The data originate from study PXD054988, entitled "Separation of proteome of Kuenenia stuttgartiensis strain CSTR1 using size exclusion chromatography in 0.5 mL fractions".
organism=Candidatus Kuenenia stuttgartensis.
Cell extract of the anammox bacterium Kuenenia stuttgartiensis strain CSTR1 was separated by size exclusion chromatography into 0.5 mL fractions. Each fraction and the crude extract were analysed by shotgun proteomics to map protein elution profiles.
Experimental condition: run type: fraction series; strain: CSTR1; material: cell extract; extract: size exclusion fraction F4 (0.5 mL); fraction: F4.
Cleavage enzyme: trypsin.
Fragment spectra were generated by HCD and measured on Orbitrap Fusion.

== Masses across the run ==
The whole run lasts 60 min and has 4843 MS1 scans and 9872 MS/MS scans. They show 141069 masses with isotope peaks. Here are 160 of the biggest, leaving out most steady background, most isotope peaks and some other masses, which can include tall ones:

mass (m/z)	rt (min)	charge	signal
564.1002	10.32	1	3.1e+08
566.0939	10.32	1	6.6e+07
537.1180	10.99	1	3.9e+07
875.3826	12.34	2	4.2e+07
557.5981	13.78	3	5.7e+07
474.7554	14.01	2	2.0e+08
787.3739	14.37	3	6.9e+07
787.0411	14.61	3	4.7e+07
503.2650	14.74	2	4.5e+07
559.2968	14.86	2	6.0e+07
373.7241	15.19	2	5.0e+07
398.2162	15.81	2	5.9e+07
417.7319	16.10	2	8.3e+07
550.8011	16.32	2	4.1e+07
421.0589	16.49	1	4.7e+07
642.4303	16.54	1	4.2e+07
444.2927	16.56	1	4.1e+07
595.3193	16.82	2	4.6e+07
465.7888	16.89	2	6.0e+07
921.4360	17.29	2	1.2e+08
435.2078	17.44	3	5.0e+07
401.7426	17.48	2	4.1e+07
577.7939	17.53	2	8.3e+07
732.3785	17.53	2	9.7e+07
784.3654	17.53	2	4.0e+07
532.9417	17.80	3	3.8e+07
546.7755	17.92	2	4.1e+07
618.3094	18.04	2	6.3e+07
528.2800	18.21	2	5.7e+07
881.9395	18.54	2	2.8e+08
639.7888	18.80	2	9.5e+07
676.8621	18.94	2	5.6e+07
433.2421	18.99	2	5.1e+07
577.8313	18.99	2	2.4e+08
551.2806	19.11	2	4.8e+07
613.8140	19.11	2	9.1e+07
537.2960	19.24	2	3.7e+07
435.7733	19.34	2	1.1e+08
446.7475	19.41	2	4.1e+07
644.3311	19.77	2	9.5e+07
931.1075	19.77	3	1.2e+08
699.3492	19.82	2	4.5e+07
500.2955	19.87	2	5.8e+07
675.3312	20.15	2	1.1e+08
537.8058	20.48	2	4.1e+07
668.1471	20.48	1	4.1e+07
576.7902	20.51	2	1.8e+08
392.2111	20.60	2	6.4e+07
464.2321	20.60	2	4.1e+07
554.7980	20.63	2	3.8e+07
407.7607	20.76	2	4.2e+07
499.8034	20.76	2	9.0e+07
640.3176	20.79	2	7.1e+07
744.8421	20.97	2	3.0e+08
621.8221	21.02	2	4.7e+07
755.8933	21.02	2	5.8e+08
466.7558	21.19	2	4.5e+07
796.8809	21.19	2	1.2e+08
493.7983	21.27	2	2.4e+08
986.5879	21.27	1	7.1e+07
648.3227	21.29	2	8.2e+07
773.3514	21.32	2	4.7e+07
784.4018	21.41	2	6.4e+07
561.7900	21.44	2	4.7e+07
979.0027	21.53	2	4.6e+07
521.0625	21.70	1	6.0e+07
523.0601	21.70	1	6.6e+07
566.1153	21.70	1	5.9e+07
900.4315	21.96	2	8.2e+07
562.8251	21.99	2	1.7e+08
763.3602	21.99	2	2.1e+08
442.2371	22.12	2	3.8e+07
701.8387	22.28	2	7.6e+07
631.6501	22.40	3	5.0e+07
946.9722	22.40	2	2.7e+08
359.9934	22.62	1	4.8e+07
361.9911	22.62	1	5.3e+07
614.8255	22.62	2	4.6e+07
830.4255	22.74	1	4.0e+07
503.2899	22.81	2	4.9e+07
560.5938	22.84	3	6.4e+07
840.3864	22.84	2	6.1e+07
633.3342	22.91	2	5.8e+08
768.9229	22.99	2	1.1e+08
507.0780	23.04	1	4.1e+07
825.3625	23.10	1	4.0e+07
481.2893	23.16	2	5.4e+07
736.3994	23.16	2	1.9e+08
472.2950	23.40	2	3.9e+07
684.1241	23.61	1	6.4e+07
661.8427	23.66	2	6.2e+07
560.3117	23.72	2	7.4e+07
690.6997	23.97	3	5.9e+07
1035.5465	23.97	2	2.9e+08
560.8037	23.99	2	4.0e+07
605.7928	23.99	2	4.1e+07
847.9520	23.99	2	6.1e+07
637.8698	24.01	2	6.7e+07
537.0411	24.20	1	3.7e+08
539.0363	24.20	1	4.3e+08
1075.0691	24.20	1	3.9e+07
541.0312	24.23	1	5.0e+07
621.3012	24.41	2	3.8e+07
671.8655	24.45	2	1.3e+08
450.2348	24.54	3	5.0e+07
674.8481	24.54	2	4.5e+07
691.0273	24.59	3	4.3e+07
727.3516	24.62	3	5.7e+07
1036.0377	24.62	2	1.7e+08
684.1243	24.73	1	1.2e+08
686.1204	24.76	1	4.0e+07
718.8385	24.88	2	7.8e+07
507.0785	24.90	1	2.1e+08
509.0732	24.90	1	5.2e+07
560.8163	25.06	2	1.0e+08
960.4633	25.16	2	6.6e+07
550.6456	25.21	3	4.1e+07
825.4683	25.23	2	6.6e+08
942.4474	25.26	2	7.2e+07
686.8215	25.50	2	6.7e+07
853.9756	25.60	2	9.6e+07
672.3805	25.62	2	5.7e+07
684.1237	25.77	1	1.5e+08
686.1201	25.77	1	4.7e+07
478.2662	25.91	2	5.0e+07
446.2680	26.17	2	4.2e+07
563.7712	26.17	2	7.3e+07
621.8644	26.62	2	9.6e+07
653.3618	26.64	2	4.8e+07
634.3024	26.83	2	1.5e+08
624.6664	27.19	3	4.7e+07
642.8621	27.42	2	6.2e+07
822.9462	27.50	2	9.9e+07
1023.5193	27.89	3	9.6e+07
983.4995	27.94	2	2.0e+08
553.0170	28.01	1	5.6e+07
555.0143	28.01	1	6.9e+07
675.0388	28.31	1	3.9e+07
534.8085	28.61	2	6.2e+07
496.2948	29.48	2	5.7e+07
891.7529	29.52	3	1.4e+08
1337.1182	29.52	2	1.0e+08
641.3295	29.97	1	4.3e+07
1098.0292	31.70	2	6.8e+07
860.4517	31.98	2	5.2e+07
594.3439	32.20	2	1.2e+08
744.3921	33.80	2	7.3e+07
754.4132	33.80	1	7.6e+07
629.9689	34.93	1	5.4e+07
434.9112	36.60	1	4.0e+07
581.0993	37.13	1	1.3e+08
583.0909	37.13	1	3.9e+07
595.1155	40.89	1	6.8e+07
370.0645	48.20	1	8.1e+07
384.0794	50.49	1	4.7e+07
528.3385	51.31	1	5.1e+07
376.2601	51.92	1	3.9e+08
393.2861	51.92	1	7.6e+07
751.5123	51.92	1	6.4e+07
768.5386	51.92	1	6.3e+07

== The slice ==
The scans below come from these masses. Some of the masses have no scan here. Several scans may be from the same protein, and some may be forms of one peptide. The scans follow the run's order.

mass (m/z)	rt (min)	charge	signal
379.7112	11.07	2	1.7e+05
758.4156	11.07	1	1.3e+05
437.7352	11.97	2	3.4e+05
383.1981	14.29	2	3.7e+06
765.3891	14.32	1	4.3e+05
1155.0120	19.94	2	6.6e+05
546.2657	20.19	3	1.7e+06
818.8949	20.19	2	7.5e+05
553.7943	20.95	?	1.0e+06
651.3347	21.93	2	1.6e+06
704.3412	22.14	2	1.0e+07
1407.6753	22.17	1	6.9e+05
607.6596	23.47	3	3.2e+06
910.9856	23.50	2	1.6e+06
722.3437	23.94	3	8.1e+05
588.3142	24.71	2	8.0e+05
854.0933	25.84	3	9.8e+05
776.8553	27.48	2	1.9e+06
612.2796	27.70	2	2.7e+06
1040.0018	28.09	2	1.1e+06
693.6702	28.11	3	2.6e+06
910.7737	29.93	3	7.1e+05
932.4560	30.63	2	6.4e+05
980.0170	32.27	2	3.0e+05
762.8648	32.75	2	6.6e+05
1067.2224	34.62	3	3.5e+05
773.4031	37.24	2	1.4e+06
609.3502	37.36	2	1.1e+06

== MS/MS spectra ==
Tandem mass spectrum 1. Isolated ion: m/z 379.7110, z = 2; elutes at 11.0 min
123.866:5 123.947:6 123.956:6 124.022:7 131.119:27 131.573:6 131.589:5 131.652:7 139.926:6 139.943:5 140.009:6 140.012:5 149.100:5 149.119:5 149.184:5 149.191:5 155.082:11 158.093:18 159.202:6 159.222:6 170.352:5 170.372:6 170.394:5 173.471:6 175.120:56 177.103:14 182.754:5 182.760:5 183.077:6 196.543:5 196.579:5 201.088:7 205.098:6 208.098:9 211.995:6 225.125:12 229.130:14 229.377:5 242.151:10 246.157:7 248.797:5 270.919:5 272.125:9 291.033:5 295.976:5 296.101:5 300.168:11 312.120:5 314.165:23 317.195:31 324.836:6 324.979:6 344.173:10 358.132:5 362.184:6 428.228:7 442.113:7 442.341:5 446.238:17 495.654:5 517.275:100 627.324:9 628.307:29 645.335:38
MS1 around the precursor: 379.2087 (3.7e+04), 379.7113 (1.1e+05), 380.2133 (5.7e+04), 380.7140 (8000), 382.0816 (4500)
Sequence: IQAEAAR
Confidence in the match: 0.99
Close rivals: nothing close
From: Putative hydroxylamine oxidoreductase hao (hao_2, A0A2C9CG41, Kuenenia stuttgartiensis)
Peak assignments: 158.09: y1-NH3+ | 175.12: y1+ | 183.08: AE-H2O internal | 201.09: AE internal | 225.13: b2-NH3+ | 229.13: y2-NH3+ | 242.15: b2+ | 246.16: y2+ | 272.13: AEA internal | 300.17: y3-NH3+ | 314.17: y6-H2O++ | 317.20: y3+ | 428.23: y4-H2O+ | 446.24: y4+ | 517.28: y5+ | 627.32: y6-H2O+ | 628.31: y6-NH3+ | 645.34: y6+

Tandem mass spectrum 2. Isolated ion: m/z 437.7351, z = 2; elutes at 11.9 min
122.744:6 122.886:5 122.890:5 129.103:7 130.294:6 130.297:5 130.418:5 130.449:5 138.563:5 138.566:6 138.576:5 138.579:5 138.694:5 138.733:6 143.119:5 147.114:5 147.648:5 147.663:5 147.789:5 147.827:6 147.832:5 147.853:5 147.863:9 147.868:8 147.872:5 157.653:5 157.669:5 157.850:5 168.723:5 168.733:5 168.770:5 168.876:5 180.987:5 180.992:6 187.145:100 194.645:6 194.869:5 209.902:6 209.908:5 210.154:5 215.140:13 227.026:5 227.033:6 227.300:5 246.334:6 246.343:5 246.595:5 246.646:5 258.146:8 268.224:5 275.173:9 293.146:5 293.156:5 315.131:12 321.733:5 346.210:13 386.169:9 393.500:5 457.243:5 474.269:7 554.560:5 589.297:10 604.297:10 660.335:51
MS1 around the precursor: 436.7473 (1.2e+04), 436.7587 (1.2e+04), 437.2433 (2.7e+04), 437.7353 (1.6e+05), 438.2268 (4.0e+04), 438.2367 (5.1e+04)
Sequence: TLADQAQK
Confidence in the match: 0.99
Close rivals: nothing close
From: Putative hydroxylamine oxidoreductase hao (hao_2, A0A2C9CG41, Kuenenia stuttgartiensis)
Peak assignments: 129.10: y1-H2O+ | 147.11: y1+ | 187.15: a2+ | 215.14: b2+ | 258.15: y2-NH3+ | 275.17: y2+ | 315.13: ADQ internal | 346.21: y3+ | 386.17: ADQA internal | 457.24: y4-NH3+ | 474.27: y4+ | 589.30: y5+ | 660.34: y6+

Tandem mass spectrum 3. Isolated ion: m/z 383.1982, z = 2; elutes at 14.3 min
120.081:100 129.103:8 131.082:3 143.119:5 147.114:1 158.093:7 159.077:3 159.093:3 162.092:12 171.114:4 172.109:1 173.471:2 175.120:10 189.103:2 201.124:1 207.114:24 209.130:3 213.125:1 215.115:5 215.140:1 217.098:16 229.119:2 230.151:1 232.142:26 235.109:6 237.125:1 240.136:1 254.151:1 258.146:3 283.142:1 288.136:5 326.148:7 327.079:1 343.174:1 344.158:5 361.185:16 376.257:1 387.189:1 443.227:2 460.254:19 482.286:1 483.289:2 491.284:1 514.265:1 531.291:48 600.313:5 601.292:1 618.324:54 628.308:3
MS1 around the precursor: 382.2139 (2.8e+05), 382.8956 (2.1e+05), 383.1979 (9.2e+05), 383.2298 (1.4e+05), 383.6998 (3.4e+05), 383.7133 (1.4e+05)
Sequence: FSAVEGR
Confidence in the match: 0.99
Close rivals: nothing close
From: Putative hydroxylamine oxidoreductase hao (hao_2, A0A2C9CG41, Kuenenia stuttgartiensis)
Peak assignments: 120.08: F immonium | 131.08: SA-CO internal | 143.12: AV-CO internal | 158.09: y1-NH3+ | 159.08: SA internal | 171.11: AV internal | 175.12: y1+ | 201.12: VE-CO internal | 207.11: a2+ | 215.12: y2-NH3+ | 217.10: b2-H2O+ | 229.12: VE internal | 232.14: y2+ | 235.11: b2+ | 240.14: SAV-H2O internal | 258.15: SAV internal | 288.14: b3-H2O+ | 343.17: y3-H2O+ | 344.16: y3-NH3+ | 361.19: y3+ | 387.19: SAVE internal | 443.23: y4-NH3+ | 460.25: y4+ | 514.27: y5-NH3+ | 531.29: y5+ | 600.31: y6-H2O+ | 601.29: y6-NH3+ | 618.32: y6+

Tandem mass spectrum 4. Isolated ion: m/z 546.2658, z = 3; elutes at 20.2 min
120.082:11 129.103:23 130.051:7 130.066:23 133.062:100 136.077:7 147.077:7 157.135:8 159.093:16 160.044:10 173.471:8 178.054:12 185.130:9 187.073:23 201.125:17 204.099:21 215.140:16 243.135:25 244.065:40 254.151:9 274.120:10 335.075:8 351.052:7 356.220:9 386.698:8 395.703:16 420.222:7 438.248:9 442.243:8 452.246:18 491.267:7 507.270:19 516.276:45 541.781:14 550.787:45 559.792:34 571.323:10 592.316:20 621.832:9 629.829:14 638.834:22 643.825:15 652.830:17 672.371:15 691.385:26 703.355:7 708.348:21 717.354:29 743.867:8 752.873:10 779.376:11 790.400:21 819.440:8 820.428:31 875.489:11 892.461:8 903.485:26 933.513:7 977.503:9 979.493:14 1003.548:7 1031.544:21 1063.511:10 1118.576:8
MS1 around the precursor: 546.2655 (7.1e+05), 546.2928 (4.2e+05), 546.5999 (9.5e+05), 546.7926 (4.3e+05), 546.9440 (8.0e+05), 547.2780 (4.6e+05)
Sequence: EVGRPNHLQSWEAN
Confidence in the match: 0.99
Close rivals: nothing close
From: Putative hydroxylamine oxidoreductase hao (hao_2, A0A2C9CG41, Kuenenia stuttgartiensis)
Peak assignments: 133.06: y1+ | 159.09: W immonium | 187.07: y2-NH3+ | 201.13: a2+ | 204.10: y2+ | 274.12: SW internal | 386.70: b7-H2O++ | 395.70: b7++ | 442.24: b4+ | 452.25: b8++ | 507.27: b9-H2O++ | 516.28: b9++ | 550.79: b10-H2O++ | 559.79: b10++ | 643.83: b11-H2O++ | 652.83: b11++ | 708.35: b12-H2O++ | 717.35: b12++ | 743.87: b13-H2O++ | 752.87: b13++ | 790.40: b7+ | 875.49: a8+ | 903.49: b8+ | 1003.55: a9+ | 1031.54: b9+ | 1118.58: b10+

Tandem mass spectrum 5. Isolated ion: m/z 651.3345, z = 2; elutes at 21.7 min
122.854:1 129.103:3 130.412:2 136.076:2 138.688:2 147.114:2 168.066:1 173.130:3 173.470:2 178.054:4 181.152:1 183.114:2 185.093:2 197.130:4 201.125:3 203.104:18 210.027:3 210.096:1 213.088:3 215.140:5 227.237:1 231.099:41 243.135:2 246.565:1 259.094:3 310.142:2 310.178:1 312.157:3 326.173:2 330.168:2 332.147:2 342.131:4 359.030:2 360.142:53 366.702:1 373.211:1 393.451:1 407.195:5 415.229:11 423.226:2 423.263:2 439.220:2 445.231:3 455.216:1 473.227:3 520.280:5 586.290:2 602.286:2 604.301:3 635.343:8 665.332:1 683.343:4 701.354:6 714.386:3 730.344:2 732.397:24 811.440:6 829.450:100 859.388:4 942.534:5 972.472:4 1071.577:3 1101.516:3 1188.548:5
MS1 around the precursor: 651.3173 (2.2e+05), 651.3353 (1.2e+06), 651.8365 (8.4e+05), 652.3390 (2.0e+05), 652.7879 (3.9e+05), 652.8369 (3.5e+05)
Sequence: TEEIPPPDLYK
Confidence in the match: 0.99
Close rivals: nothing close
From: Putative hydroxylamine oxidoreductase hao (hao_2, A0A2C9CG41, Kuenenia stuttgartiensis)
Peak assignments: 129.10: y1-H2O+ | 136.08: Y immonium | 147.11: y1+ | 203.10: a2+ | 213.09: b2-H2O+ | 215.14: EI-CO internal | 231.10: b2+ | 243.14: EI internal | 259.09: EE internal | 310.14: PPD internal | 310.18: y2+ | 326.17: PDL internal | 332.15: a3+ | 342.13: b3-H2O+ | 360.14: b3+ | 366.70: y6++ | 407.20: PPPD internal | 415.23: y7++ | 423.23: PPDL internal | 423.26: y3+ | 445.23: a4+ | 455.22: b4-H2O+ | 473.23: b4+ | 520.28: y4-H2O+ | 586.29: PPDLY internal | 635.34: y5+ | 683.34: PPPDLY internal | 714.39: y6-H2O+ | 732.40: y6+ | 811.44: y7-H2O+ | 829.45: y7+ | 942.53: y8+ | 1071.58: y9+

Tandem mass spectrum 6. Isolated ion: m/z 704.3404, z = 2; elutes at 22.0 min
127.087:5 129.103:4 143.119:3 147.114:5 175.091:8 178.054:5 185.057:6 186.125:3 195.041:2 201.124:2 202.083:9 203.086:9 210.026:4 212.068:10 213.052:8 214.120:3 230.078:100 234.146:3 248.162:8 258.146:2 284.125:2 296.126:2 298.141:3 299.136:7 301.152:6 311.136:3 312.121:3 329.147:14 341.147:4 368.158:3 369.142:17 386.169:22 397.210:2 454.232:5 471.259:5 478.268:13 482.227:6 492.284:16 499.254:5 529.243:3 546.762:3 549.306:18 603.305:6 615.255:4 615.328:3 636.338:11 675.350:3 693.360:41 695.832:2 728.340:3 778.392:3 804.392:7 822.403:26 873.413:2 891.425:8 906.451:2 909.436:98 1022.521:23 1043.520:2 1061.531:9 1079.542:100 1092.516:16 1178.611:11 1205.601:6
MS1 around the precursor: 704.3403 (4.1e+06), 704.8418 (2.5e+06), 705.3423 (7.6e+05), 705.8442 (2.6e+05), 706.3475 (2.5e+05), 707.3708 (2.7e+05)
Sequence: DNVGLSEGSGPFTK
Confidence in the match: 0.99
Close rivals: nothing close
From: Putative hydroxylamine oxidoreductase hao (hao_2, A0A2C9CG41, Kuenenia stuttgartiensis)
Peak assignments: 129.10: y1-H2O+ | 147.11: y1+ | 186.13: NV-CO internal | 201.12: LS internal | 202.08: a2+ | 212.07: b2-H2O+ | 213.05: b2-NH3+ | 214.12: NV internal | 230.08: b2+ | 248.16: y2+ | 258.15: GLS internal | 299.14: GSGP internal | 301.15: a3+ | 311.14: b3-H2O+ | 312.12: b3-NH3+ | 329.15: b3+ | 368.16: b4-H2O+ | 369.14: b4-NH3+ | 386.17: b4+ | 471.26: a5+ | 482.23: b5-NH3+ | 492.28: y4+ | 499.25: b5+ | 549.31: y5+ | 636.34: y6+ | 675.35: y7-H2O+ | 693.36: y7+ | 695.83: prec-NH3++ | 804.39: y8-H2O+ | 822.40: y8+ | 891.43: y9-H2O+ | 909.44: y9+ | 1022.52: y10+ | 1061.53: y11-H2O+ | 1079.54: y11+ | 1178.61: y12+

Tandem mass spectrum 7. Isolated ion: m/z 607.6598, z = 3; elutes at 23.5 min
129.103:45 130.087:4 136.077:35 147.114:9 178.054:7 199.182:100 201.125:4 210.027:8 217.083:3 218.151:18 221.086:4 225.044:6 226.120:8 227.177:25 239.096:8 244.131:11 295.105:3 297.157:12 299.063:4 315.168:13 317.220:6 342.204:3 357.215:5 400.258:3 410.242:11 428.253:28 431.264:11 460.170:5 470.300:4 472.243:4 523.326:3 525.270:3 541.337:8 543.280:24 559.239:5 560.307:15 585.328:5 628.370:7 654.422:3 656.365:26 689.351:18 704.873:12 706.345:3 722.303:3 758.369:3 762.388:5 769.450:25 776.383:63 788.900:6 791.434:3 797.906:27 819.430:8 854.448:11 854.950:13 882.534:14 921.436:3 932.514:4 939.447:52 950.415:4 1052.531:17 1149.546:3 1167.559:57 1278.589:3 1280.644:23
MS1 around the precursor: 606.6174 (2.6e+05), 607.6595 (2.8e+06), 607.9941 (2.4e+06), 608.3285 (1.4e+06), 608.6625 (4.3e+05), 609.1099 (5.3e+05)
Sequence: IIADKIDIYSEENVAK
Confidence in the match: 0.99
Close rivals: nothing close
From: Putative hydroxylamine oxidoreductase hao (hao_2, A0A2C9CG41, Kuenenia stuttgartiensis)
Peak assignments: 129.10: y1-H2O+ | 130.09: y1-NH3+ | 136.08: Y immonium | 147.11: y1+ | 199.18: a2+ | 201.13: y2-NH3+ | 217.08: SE internal | 218.15: y2+ | 227.18: b2+ | 244.13: DK internal | 315.17: ADK internal | 317.22: y3+ | 342.20: IDI internal | 357.22: DKI internal | 428.25: IADK internal | 431.26: y4+ | 460.17: SEEN internal | 470.30: KIDI internal | 472.24: DKID internal | 523.33: b5-H2O+ | 541.34: b5+ | 543.28: y5-NH3+ | 560.31: y5+ | 654.42: b6+ | 689.35: y6+ | 704.87: y12++ | 758.37: y7-H2O+ | 762.39: y13++ | 769.45: b7+ | 776.38: y7+ | 788.90: y14-H2O++ | 797.91: y14++ | 854.45: y15++ | 854.95: y15++ isotope | 882.53: b8+ | 921.44: y8-H2O+ | 939.45: y8+ | 1052.53: y9+ | 1149.55: y10-H2O+ | 1167.56: y10+ | 1280.64: y11+

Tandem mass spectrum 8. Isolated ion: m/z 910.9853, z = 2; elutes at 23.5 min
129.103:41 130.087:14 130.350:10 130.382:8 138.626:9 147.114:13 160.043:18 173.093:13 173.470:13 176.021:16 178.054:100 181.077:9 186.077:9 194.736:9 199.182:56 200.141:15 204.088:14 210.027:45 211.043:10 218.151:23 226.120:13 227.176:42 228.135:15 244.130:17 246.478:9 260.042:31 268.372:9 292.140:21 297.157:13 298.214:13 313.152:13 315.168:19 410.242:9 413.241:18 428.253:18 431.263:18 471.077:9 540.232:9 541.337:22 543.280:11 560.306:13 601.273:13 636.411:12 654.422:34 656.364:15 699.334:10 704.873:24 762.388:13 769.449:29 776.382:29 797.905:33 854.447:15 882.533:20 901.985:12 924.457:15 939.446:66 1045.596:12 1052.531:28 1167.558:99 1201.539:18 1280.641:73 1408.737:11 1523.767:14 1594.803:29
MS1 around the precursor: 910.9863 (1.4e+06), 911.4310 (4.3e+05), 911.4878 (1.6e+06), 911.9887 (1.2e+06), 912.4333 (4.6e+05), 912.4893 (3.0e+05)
The same neutral mass as scan 7, in a different charge state and at about the same time. The peaks in common include scan 7's y8+, y9+, y10+, y11+, y12++, y13++, y14++ and y15++.
Sequence: IIADKIDIYSEENVAK
Confidence in the match: 0.99
Close rivals: nothing close
From: Putative hydroxylamine oxidoreductase hao (hao_2, A0A2C9CG41, Kuenenia stuttgartiensis)
Peak assignments: 129.10: y1-H2O+ | 130.09: y1-NH3+ | 147.11: y1+ | 199.18: a2+ | 200.14: y2-H2O+ | 218.15: y2+ | 227.18: b2+ | 244.13: DK internal | 298.21: b3+ | 315.17: ADK internal | 413.24: b4+ | 428.25: IADK internal | 431.26: y4+ | 541.34: b5+ | 543.28: y5-NH3+ | 560.31: y5+ | 636.41: b6-H2O+ | 654.42: b6+ | 704.87: y12++ | 762.39: y13++ | 769.45: b7+ | 776.38: y7+ | 797.91: y14++ | 854.45: y15++ | 882.53: b8+ | 901.99: prec-H2O++ | 939.45: y8+ | 1045.60: b9+ | 1052.53: y9+ | 1167.56: y10+ | 1280.64: y11+ | 1408.74: y12+ | 1523.77: y13+ | 1594.80: y14+

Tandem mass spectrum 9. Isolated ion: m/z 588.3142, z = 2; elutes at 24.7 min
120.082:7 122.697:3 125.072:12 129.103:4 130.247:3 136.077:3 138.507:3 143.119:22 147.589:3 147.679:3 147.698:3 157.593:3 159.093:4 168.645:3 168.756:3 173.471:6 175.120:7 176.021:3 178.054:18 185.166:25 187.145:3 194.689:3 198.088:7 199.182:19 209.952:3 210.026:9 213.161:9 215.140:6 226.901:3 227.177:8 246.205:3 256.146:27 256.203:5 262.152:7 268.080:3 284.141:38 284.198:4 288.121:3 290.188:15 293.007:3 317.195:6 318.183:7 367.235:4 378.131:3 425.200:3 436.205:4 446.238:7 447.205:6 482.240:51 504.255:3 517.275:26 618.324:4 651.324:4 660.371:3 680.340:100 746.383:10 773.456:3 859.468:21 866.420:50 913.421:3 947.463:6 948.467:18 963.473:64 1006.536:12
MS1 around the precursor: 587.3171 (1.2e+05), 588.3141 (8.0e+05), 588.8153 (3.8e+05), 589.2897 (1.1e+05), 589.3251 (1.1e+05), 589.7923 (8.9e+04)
Sequence: IVPWYAEAAR
Confidence in the match: 0.99
Close rivals: nothing close
From: Putative hydroxylamine oxidoreductase hao (hao_2, A0A2C9CG41, Kuenenia stuttgartiensis)
Peak assignments: 136.08: Y immonium | 159.09: W immonium | 175.12: y1+ | 185.17: a2+ | 213.16: b2+ | 256.15: PW-CO internal | 284.14: PW internal | 317.20: y3+ | 425.20: y7-NH3++ | 446.24: y4+ | 447.21: PWY internal | 482.24: y8++ | 517.28: y5+ | 680.34: y6+ | 866.42: y7+ | 963.47: y8+

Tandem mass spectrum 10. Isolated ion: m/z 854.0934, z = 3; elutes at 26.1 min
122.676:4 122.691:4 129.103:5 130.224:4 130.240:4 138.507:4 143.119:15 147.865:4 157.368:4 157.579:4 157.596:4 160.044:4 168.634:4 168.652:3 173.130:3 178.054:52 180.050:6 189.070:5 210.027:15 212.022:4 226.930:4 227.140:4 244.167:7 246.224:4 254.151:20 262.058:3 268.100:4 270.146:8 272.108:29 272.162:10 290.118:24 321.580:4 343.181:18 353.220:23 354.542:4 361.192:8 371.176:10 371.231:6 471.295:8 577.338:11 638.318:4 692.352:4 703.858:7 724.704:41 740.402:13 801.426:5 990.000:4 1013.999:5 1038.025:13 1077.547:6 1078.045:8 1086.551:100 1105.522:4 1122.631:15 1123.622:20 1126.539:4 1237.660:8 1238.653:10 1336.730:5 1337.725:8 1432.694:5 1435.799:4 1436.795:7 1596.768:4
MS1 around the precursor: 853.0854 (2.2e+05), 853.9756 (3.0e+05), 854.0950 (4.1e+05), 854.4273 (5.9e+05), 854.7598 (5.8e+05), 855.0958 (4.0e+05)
Sequence: MGTVPPSNLEYTSSLKDYPYGIK
Confidence in the match: 0.90
Close rivals: nothing close
From: Putative hydroxylamine oxidoreductase hao (hao_2, A0A2C9CG41, Kuenenia stuttgartiensis)
Peak assignments: 129.10: y1-H2O+ | 189.07: b2+ | 272.11: b3-H2O+ | 290.12: b3+ | 371.18: b4-H2O+ | 577.34: y5+ | 638.32: PPSNLE internal | 740.40: y6+ | 1038.03: y18++ | 1077.55: y19-H2O++ | 1078.05: y19-NH3++ | 1086.55: y19++

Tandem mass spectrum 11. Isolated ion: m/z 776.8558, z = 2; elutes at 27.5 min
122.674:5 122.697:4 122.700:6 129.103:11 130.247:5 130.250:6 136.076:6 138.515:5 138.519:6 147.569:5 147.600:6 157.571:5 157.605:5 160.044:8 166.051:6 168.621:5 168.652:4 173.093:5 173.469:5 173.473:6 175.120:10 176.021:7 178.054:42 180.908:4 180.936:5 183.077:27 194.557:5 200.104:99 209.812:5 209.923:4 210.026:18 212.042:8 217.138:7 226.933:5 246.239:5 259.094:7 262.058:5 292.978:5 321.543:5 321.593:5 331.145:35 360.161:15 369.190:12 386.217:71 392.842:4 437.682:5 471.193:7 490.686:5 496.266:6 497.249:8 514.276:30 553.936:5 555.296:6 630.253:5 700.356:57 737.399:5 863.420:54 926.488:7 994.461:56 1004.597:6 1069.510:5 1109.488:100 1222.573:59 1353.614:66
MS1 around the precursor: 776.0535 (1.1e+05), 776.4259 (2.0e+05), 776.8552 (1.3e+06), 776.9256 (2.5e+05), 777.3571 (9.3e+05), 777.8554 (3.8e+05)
Sequence: AQMLDMYWQPNR
Confidence in the match: 0.99
Close rivals: nothing close
From: Putative hydroxylamine oxidoreductase hao (hao_2, A0A2C9CG41, Kuenenia stuttgartiensis)
Peak assignments: 136.08: Y immonium | 175.12: y1+ | 183.08: b2-NH3+ | 200.10: b2+ | 331.15: b3+ | 360.16: MLD internal | 369.19: y3-NH3+ | 386.22: y3+ | 496.27: y4-H2O+ | 497.25: y4-NH3+ | 514.28: y4+ | 700.36: y5+ | 863.42: y6+ | 994.46: y7+ | 1109.49: y8+ | 1222.57: y9+ | 1353.61: y10+

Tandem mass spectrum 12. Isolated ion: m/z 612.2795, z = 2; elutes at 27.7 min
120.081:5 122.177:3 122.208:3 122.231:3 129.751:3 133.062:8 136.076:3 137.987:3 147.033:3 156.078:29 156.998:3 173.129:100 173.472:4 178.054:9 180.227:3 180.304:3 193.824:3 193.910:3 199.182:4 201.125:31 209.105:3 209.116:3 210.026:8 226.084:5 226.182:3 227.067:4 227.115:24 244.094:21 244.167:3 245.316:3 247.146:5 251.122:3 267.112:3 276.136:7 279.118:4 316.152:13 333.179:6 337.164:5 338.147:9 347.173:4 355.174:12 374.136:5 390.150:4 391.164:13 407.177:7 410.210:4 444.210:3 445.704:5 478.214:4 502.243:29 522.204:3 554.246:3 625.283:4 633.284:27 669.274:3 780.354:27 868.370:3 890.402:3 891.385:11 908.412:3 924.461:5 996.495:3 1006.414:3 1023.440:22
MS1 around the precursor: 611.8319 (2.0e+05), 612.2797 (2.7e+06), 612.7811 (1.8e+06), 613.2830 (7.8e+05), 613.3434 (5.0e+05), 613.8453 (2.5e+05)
Sequence: SLDQFMFQAH
Confidence in the match: 0.99
Close rivals: nothing close
From: Putative hydroxylamine oxidoreductase hao (hao_2, A0A2C9CG41, Kuenenia stuttgartiensis)
Peak assignments: 120.08: F immonium | 156.08: y1+ | 173.13: a2+ | 201.13: b2+ | 209.11: y2-H2O+ | 227.12: y2+ | 244.09: DQ internal | 251.12: FM-CO internal | 276.14: QF internal | 279.12: FM internal | 316.15: b3+ | 337.16: y3-H2O+ | 338.15: y3-NH3+ | 347.17: FQA internal | 355.17: y3+ | 391.16: DQF internal | 407.18: QFM internal | 444.21: b4+ | 478.21: MFQA internal | 502.24: y4+ | 522.20: DQFM internal | 554.25: QFMF internal | 633.28: y5+ | 780.35: y6+ | 891.39: y7-NH3+ | 908.41: y7+ | 1006.41: y8-NH3+ | 1023.44: y8+

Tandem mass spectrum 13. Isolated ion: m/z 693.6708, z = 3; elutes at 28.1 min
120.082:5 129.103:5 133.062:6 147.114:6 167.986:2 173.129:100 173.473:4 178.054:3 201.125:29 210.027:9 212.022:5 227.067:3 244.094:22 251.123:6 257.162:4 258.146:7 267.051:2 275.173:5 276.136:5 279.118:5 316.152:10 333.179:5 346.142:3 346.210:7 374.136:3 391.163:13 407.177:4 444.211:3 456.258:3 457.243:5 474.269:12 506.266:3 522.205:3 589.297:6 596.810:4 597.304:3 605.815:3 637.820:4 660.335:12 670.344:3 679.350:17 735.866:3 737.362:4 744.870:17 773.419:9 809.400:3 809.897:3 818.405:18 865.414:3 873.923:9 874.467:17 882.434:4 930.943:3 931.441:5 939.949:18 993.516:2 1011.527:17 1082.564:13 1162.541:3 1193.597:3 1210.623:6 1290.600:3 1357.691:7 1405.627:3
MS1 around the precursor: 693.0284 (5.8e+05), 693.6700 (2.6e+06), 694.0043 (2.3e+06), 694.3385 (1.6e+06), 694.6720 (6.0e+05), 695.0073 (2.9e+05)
Relative to scan 12, the neutral mass is about 855.45 Da heavier. Recurring here: that scan's b2+, b3+ and b4+. Shifted by that mass: scan 12's y1+ to 1011.53 (y9+ here), y2+ to 1082.56 (y10+ here), y3+ to 1210.62 (y11+ here), y4+ to 1357.69 (y12+ here).
Sequence: SLDQFMFQAHTLADQAQK
Confidence in the match: 0.99
Close rivals: nothing close
From: Putative hydroxylamine oxidoreductase hao (hao_2, A0A2C9CG41, Kuenenia stuttgartiensis)
Peak assignments: 120.08: F immonium | 129.10: y1-H2O+ | 147.11: y1+ | 173.13: a2+ | 201.13: b2+ | 244.09: DQ internal | 251.12: FM-CO internal | 257.16: y2-H2O+ | 258.15: y2-NH3+ | 275.17: y2+ | 276.14: QF internal | 279.12: FM internal | 316.15: b3+ | 346.21: y3+ | 391.16: DQF internal | 407.18: QFM internal | 444.21: b4+ | 456.26: y4-H2O+ | 457.24: y4-NH3+ | 474.27: y4+ | 506.27: y9++ | 522.21: DQFM internal | 589.30: y5+ | 596.81: y11-H2O++ | 597.30: y11-NH3++ | 605.82: y11++ | 660.34: y6+ | 670.34: y12-H2O++ | 679.35: y12++ | 735.87: y13-H2O++ | 744.87: y13++ | 773.42: y7+ | 809.40: y14-H2O++ | 809.90: y14-NH3++ | 818.41: y14++ | 873.92: y15-NH3++ | 874.47: y8+ | 882.43: y15++ | 930.94: y16-H2O++ | 931.44: y16-NH3++ | 939.95: y16++ | 993.52: y9-H2O+ | 1011.53: y9+ | 1082.56: y10+ | 1193.60: y11-NH3+ | 1210.62: y11+ | 1357.69: y12+

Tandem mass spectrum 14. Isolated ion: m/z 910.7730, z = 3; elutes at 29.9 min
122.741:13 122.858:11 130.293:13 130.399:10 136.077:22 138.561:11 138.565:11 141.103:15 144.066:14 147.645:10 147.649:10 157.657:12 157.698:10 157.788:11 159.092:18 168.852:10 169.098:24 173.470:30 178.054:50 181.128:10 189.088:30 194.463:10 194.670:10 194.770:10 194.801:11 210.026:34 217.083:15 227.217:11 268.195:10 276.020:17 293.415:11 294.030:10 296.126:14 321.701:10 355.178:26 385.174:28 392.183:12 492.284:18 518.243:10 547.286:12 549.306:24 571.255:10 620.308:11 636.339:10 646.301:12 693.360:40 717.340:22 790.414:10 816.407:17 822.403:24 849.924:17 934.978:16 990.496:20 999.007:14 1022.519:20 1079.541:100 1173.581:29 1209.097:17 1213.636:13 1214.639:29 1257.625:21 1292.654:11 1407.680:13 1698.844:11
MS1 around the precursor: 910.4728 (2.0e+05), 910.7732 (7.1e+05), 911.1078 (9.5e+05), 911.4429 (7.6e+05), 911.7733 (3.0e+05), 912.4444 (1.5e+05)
Against scan 6, this peptide measures about 1322.63 Da heavier. Recurring here: scan 6's y4+, y5+, y6+, y7+, y8+, y10+ and y11+.
Sequence: DTPAWYQAVYKDNVGLSEGSGPFTK
Confidence in the match: 0.99
Close rivals: nothing close
From: Putative hydroxylamine oxidoreductase hao (hao_2, A0A2C9CG41, Kuenenia stuttgartiensis)
Peak assignments: 136.08: Y immonium | 141.10: PA-CO internal | 159.09: W immonium | 169.10: PA internal | 189.09: a2+ | 217.08: b2+ | 296.13: b3-H2O+ | 355.18: PAW internal | 385.17: b4+ | 492.28: y4+ | 518.24: PAWY internal | 549.31: y5+ | 571.26: b5+ | 636.34: y6+ | 646.30: PAWYQ internal | 693.36: y7+ | 717.34: PAWYQA internal | 822.40: y8+ | 849.92: y16++ | 934.98: y18++ | 990.50: y19-NH3++ | 999.01: y19++ | 1022.52: y10+ | 1079.54: y11+ | 1173.58: y21++ | 1209.10: y22++ | 1257.63: y23++ | 1292.65: y13+ | 1407.68: y14+ | 1698.84: y16+

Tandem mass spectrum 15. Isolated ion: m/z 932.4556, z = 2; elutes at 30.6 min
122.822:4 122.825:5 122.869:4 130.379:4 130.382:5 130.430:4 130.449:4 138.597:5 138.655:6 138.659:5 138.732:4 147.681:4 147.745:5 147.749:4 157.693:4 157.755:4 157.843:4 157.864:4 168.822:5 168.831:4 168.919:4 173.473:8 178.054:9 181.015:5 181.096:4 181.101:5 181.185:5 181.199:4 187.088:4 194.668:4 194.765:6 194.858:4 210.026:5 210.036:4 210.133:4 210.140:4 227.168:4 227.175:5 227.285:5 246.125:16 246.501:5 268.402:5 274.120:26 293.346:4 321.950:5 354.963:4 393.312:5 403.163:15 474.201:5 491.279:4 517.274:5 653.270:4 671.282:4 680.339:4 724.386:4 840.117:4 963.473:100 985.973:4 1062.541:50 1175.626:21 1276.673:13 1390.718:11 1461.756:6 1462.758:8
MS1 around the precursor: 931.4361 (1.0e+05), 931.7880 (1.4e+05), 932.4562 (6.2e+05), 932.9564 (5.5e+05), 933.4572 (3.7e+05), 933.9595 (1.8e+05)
Compared with scan 9, the neutral mass is about 688.28 Da heavier. Recurring here: scan 9's y5+, y6+ and y8+.
Sequence: SWEANTIVPWYAEAAR
Confidence in the match: 0.99
Close rivals: nothing close
From: Putative hydroxylamine oxidoreductase hao (hao_2, A0A2C9CG41, Kuenenia stuttgartiensis)
Peak assignments: 246.13: a2+ | 274.12: b2+ | 403.16: b3+ | 474.20: b4+ | 517.27: y5+ | 671.28: b6-H2O+ | 680.34: y6+ | 963.47: y8+ | 1062.54: y9+ | 1175.63: y10+ | 1276.67: y11+ | 1390.72: y12+ | 1461.76: y13+ | 1462.76: y13+ isotope

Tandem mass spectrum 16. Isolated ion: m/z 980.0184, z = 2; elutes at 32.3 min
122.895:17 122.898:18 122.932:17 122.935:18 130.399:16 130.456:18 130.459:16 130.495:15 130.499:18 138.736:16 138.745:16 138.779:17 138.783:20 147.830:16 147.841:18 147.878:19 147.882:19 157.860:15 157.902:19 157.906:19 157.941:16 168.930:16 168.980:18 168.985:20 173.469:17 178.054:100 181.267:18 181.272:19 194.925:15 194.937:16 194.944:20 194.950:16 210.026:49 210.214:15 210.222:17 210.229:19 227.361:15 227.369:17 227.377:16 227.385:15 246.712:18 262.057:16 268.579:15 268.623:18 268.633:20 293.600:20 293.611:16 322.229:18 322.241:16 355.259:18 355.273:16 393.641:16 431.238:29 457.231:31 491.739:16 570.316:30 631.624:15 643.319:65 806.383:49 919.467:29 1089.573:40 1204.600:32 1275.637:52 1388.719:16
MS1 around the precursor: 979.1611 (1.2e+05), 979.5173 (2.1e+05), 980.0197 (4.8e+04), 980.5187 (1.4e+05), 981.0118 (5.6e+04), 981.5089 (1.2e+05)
Sequence: IVEDLIADGLLYPDAANR as its M+1 isotope
Confidence in the match: 0.99
Close rivals: nothing close
From: Putative hydroxylamine oxidoreductase hao (hao_2, A0A2C9CG41, Kuenenia stuttgartiensis)
Peak assignments: 431.24: y4+ | 457.23: b4+ | 570.32: b5+ | 643.32: y6+ | 806.38: y7+ | 919.47: y8+ | 1089.57: y10+ | 1204.60: y11+ | 1275.64: y12+ | 1388.72: y13+

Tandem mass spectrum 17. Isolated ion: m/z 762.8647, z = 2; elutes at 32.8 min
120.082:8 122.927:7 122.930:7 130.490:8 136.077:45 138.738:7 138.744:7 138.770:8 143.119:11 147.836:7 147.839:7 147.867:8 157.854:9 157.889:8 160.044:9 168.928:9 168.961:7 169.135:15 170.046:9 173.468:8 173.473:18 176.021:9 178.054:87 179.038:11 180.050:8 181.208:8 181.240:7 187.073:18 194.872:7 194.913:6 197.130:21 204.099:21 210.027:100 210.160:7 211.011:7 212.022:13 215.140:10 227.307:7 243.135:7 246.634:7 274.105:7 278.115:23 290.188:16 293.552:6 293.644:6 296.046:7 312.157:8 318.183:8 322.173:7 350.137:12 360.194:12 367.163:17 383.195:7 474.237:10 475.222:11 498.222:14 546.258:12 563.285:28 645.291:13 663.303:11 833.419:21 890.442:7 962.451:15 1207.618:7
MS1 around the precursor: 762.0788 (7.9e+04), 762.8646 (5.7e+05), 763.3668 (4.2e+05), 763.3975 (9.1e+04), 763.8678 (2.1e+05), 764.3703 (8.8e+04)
Sequence: ELSADFLGEPVYNA
Confidence in the match: 0.90
Close rivals: nothing close
From: Putative hydroxylamine oxidoreductase hao (hao_2, A0A2C9CG41, Kuenenia stuttgartiensis)
Peak assignments: 120.08: F immonium | 136.08: Y immonium | 187.07: y2-NH3+ | 204.10: y2+ | 215.14: a2+ | 243.14: b2+ | 274.11: SAD internal | 312.16: b3-H2O+ | 318.18: FLG internal | 350.14: y3-NH3+ | 360.19: PVY internal | 367.16: y3+ | 383.20: b4-H2O+ | 474.24: PVYN internal | 498.22: b5-H2O+ | 546.26: y5-NH3+ | 563.29: y5+ | 645.29: b6-H2O+ | 663.30: b6+ | 962.45: b9+

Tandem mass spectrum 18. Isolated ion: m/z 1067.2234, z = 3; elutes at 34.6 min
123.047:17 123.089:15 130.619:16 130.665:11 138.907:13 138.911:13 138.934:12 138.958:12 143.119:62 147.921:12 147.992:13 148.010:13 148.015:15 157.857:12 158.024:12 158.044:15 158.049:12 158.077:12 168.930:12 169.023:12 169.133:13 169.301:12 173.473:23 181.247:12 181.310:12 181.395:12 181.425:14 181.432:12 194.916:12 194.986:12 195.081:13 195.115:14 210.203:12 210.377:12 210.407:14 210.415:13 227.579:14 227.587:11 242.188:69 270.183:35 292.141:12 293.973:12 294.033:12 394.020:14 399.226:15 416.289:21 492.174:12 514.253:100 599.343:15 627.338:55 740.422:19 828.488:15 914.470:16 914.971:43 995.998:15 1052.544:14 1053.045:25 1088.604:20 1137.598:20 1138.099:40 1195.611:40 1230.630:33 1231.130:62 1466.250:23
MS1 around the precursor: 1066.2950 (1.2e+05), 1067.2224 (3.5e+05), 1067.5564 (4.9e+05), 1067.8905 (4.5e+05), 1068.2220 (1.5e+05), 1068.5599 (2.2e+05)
Sequence: [Carbamidomethyl]-IVEDLIADGLLYPDAANRDPYPLSDGIVK
Confidence in the match: 0.40
Close rivals: nothing close
From: Putative hydroxylamine oxidoreductase hao (hao_2, A0A2C9CG41, Kuenenia stuttgartiensis), if the peptide is right
Peak assignments: 143.12: a1+ | 242.19: a2+ | 270.18: b2+ | 399.23: b3+ | 416.29: y4+ | 514.25: b4+ | 599.34: a5+ | 627.34: b5+ | 740.42: b6+ | 828.49: y8+ | 914.47: y17++ | 996.00: y18++ | 1052.54: y19++ | 1053.05: y19++ isotope | 1088.60: y10+ | 1137.60: y21++ | 1138.10: y21++ isotope | 1230.63: y23++ | 1231.13: y23++ isotope

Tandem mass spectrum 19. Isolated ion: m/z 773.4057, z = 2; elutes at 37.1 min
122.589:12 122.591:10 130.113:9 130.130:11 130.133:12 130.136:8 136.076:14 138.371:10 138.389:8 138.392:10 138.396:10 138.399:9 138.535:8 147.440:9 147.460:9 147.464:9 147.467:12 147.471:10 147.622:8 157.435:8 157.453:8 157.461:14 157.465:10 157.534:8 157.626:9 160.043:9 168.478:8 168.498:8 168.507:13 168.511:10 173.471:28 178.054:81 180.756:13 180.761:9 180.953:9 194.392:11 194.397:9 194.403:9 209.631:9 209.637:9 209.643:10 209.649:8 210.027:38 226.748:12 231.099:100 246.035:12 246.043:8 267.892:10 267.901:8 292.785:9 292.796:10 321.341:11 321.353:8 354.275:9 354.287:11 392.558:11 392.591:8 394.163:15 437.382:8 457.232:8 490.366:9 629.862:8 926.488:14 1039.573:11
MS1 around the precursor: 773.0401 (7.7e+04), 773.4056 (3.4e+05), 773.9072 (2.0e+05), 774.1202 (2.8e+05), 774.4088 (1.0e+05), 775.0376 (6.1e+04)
Sequence: IVEDLIADGLLYPD
Confidence in the match: 0.80
Close rivals: nothing close
From: Putative hydroxylamine oxidoreductase hao (hao_2, A0A2C9CG41, Kuenenia stuttgartiensis), if the peptide is right
Peak assignments: 136.08: Y immonium | 231.10: y2+ | 394.16: y3+ | 457.23: b4+ | 926.49: b9+ | 1039.57: b10+

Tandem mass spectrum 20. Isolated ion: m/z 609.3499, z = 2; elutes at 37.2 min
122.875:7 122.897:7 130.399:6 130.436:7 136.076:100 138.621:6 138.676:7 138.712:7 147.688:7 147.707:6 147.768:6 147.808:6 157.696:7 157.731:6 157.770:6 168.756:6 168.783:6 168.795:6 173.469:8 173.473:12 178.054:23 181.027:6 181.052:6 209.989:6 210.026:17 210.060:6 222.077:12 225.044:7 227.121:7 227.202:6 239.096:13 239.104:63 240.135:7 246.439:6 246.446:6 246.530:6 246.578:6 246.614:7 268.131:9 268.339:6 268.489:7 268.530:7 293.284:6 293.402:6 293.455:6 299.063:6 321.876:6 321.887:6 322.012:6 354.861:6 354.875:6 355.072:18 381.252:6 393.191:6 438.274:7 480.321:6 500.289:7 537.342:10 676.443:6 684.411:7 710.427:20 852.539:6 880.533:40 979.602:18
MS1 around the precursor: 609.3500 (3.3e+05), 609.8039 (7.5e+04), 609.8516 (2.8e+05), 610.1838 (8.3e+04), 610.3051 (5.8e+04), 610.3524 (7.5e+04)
Sequence: FPVVGPILGVYG
Confidence in the match: 0.65
Close rivals: nothing close
From: Putative hydroxylamine oxidoreductase hao (hao_2, A0A2C9CG41, Kuenenia stuttgartiensis), if the peptide is right
Peak assignments: 136.08: Y immonium | 227.12: b2-H2O+ | 239.10: y2+ | 381.25: GPIL internal | 480.32: PILGV internal | 500.29: b5+ | 710.43: b7+ | 852.54: a9+ | 880.53: b9+ | 979.60: b10+

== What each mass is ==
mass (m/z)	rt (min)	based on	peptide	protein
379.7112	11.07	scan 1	IQAEAAR	Putative hydroxylamine oxidoreductase hao (A0A2C9CG41)
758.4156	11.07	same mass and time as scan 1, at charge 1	IQAEAAR	Putative hydroxylamine oxidoreductase hao (A0A2C9CG41)
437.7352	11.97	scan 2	TLADQAQK	Putative hydroxylamine oxidoreductase hao (A0A2C9CG41)
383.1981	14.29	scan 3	FSAVEGR	Putative hydroxylamine oxidoreductase hao (A0A2C9CG41)
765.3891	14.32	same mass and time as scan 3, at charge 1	FSAVEGR	Putative hydroxylamine oxidoreductase hao (A0A2C9CG41)
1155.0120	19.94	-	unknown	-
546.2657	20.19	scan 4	EVGRPNHLQSWEAN	Putative hydroxylamine oxidoreductase hao (A0A2C9CG41)
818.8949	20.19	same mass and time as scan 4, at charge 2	EVGRPNHLQSWEAN	Putative hydroxylamine oxidoreductase hao (A0A2C9CG41)
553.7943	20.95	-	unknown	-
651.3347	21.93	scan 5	TEEIPPPDLYK	Putative hydroxylamine oxidoreductase hao (A0A2C9CG41)
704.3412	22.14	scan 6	DNVGLSEGSGPFTK	Putative hydroxylamine oxidoreductase hao (A0A2C9CG41)
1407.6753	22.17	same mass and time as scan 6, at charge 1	DNVGLSEGSGPFTK	Putative hydroxylamine oxidoreductase hao (A0A2C9CG41)
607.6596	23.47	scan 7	IIADKIDIYSEENVAK	Putative hydroxylamine oxidoreductase hao (A0A2C9CG41)
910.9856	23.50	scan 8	IIADKIDIYSEENVAK	Putative hydroxylamine oxidoreductase hao (A0A2C9CG41)
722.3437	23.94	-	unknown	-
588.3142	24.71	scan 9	IVPWYAEAAR	Putative hydroxylamine oxidoreductase hao (A0A2C9CG41)
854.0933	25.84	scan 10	MGTVPPSNLEYTSSLKDYPYGIK	Putative hydroxylamine oxidoreductase hao (A0A2C9CG41)
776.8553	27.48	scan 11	AQMLDMYWQPNR	Putative hydroxylamine oxidoreductase hao (A0A2C9CG41)
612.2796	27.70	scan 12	SLDQFMFQAH	Putative hydroxylamine oxidoreductase hao (A0A2C9CG41)
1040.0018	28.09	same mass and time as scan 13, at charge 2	SLDQFMFQAHTLADQAQK	Putative hydroxylamine oxidoreductase hao (A0A2C9CG41)
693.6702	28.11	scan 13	SLDQFMFQAHTLADQAQK	Putative hydroxylamine oxidoreductase hao (A0A2C9CG41)
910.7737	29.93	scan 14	DTPAWYQAVYKDNVGLSEGSGPFTK	Putative hydroxylamine oxidoreductase hao (A0A2C9CG41)
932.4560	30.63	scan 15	SWEANTIVPWYAEAAR	Putative hydroxylamine oxidoreductase hao (A0A2C9CG41)
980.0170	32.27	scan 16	IVEDLIADGLLYPDAANR as its M+1 isotope	Putative hydroxylamine oxidoreductase hao (A0A2C9CG41)
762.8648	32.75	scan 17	ELSADFLGEPVYNA	Putative hydroxylamine oxidoreductase hao (A0A2C9CG41)
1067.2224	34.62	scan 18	[Carbamidomethyl]-IVEDLIADGLLYPDAANRDPYPLSDGIVK (only a guess)	Putative hydroxylamine oxidoreductase hao (A0A2C9CG41), if the peptide is right
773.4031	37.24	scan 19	IVEDLIADGLLYPD (uncertain)	Putative hydroxylamine oxidoreductase hao (A0A2C9CG41), if the peptide is right
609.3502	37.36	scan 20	FPVVGPILGVYG (uncertain)	Putative hydroxylamine oxidoreductase hao (A0A2C9CG41), if the peptide is right

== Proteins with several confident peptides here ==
- Scans 1, 2, 3, 4, 5, 6, 7, 8, 9, 10, 11, 12, 13, 14, 15, 16 and 17: 16 peptides of Putative hydroxylamine oxidoreductase hao (hao_2, A0A2C9CG41, Kuenenia stuttgartiensis). These scans cover residues 36-71, 75-86, 193-217, 246-252, 332-370, 393-428, 440-453 and 526-532 of its 545 residues. Scans 18, 19 and 20 may belong here too.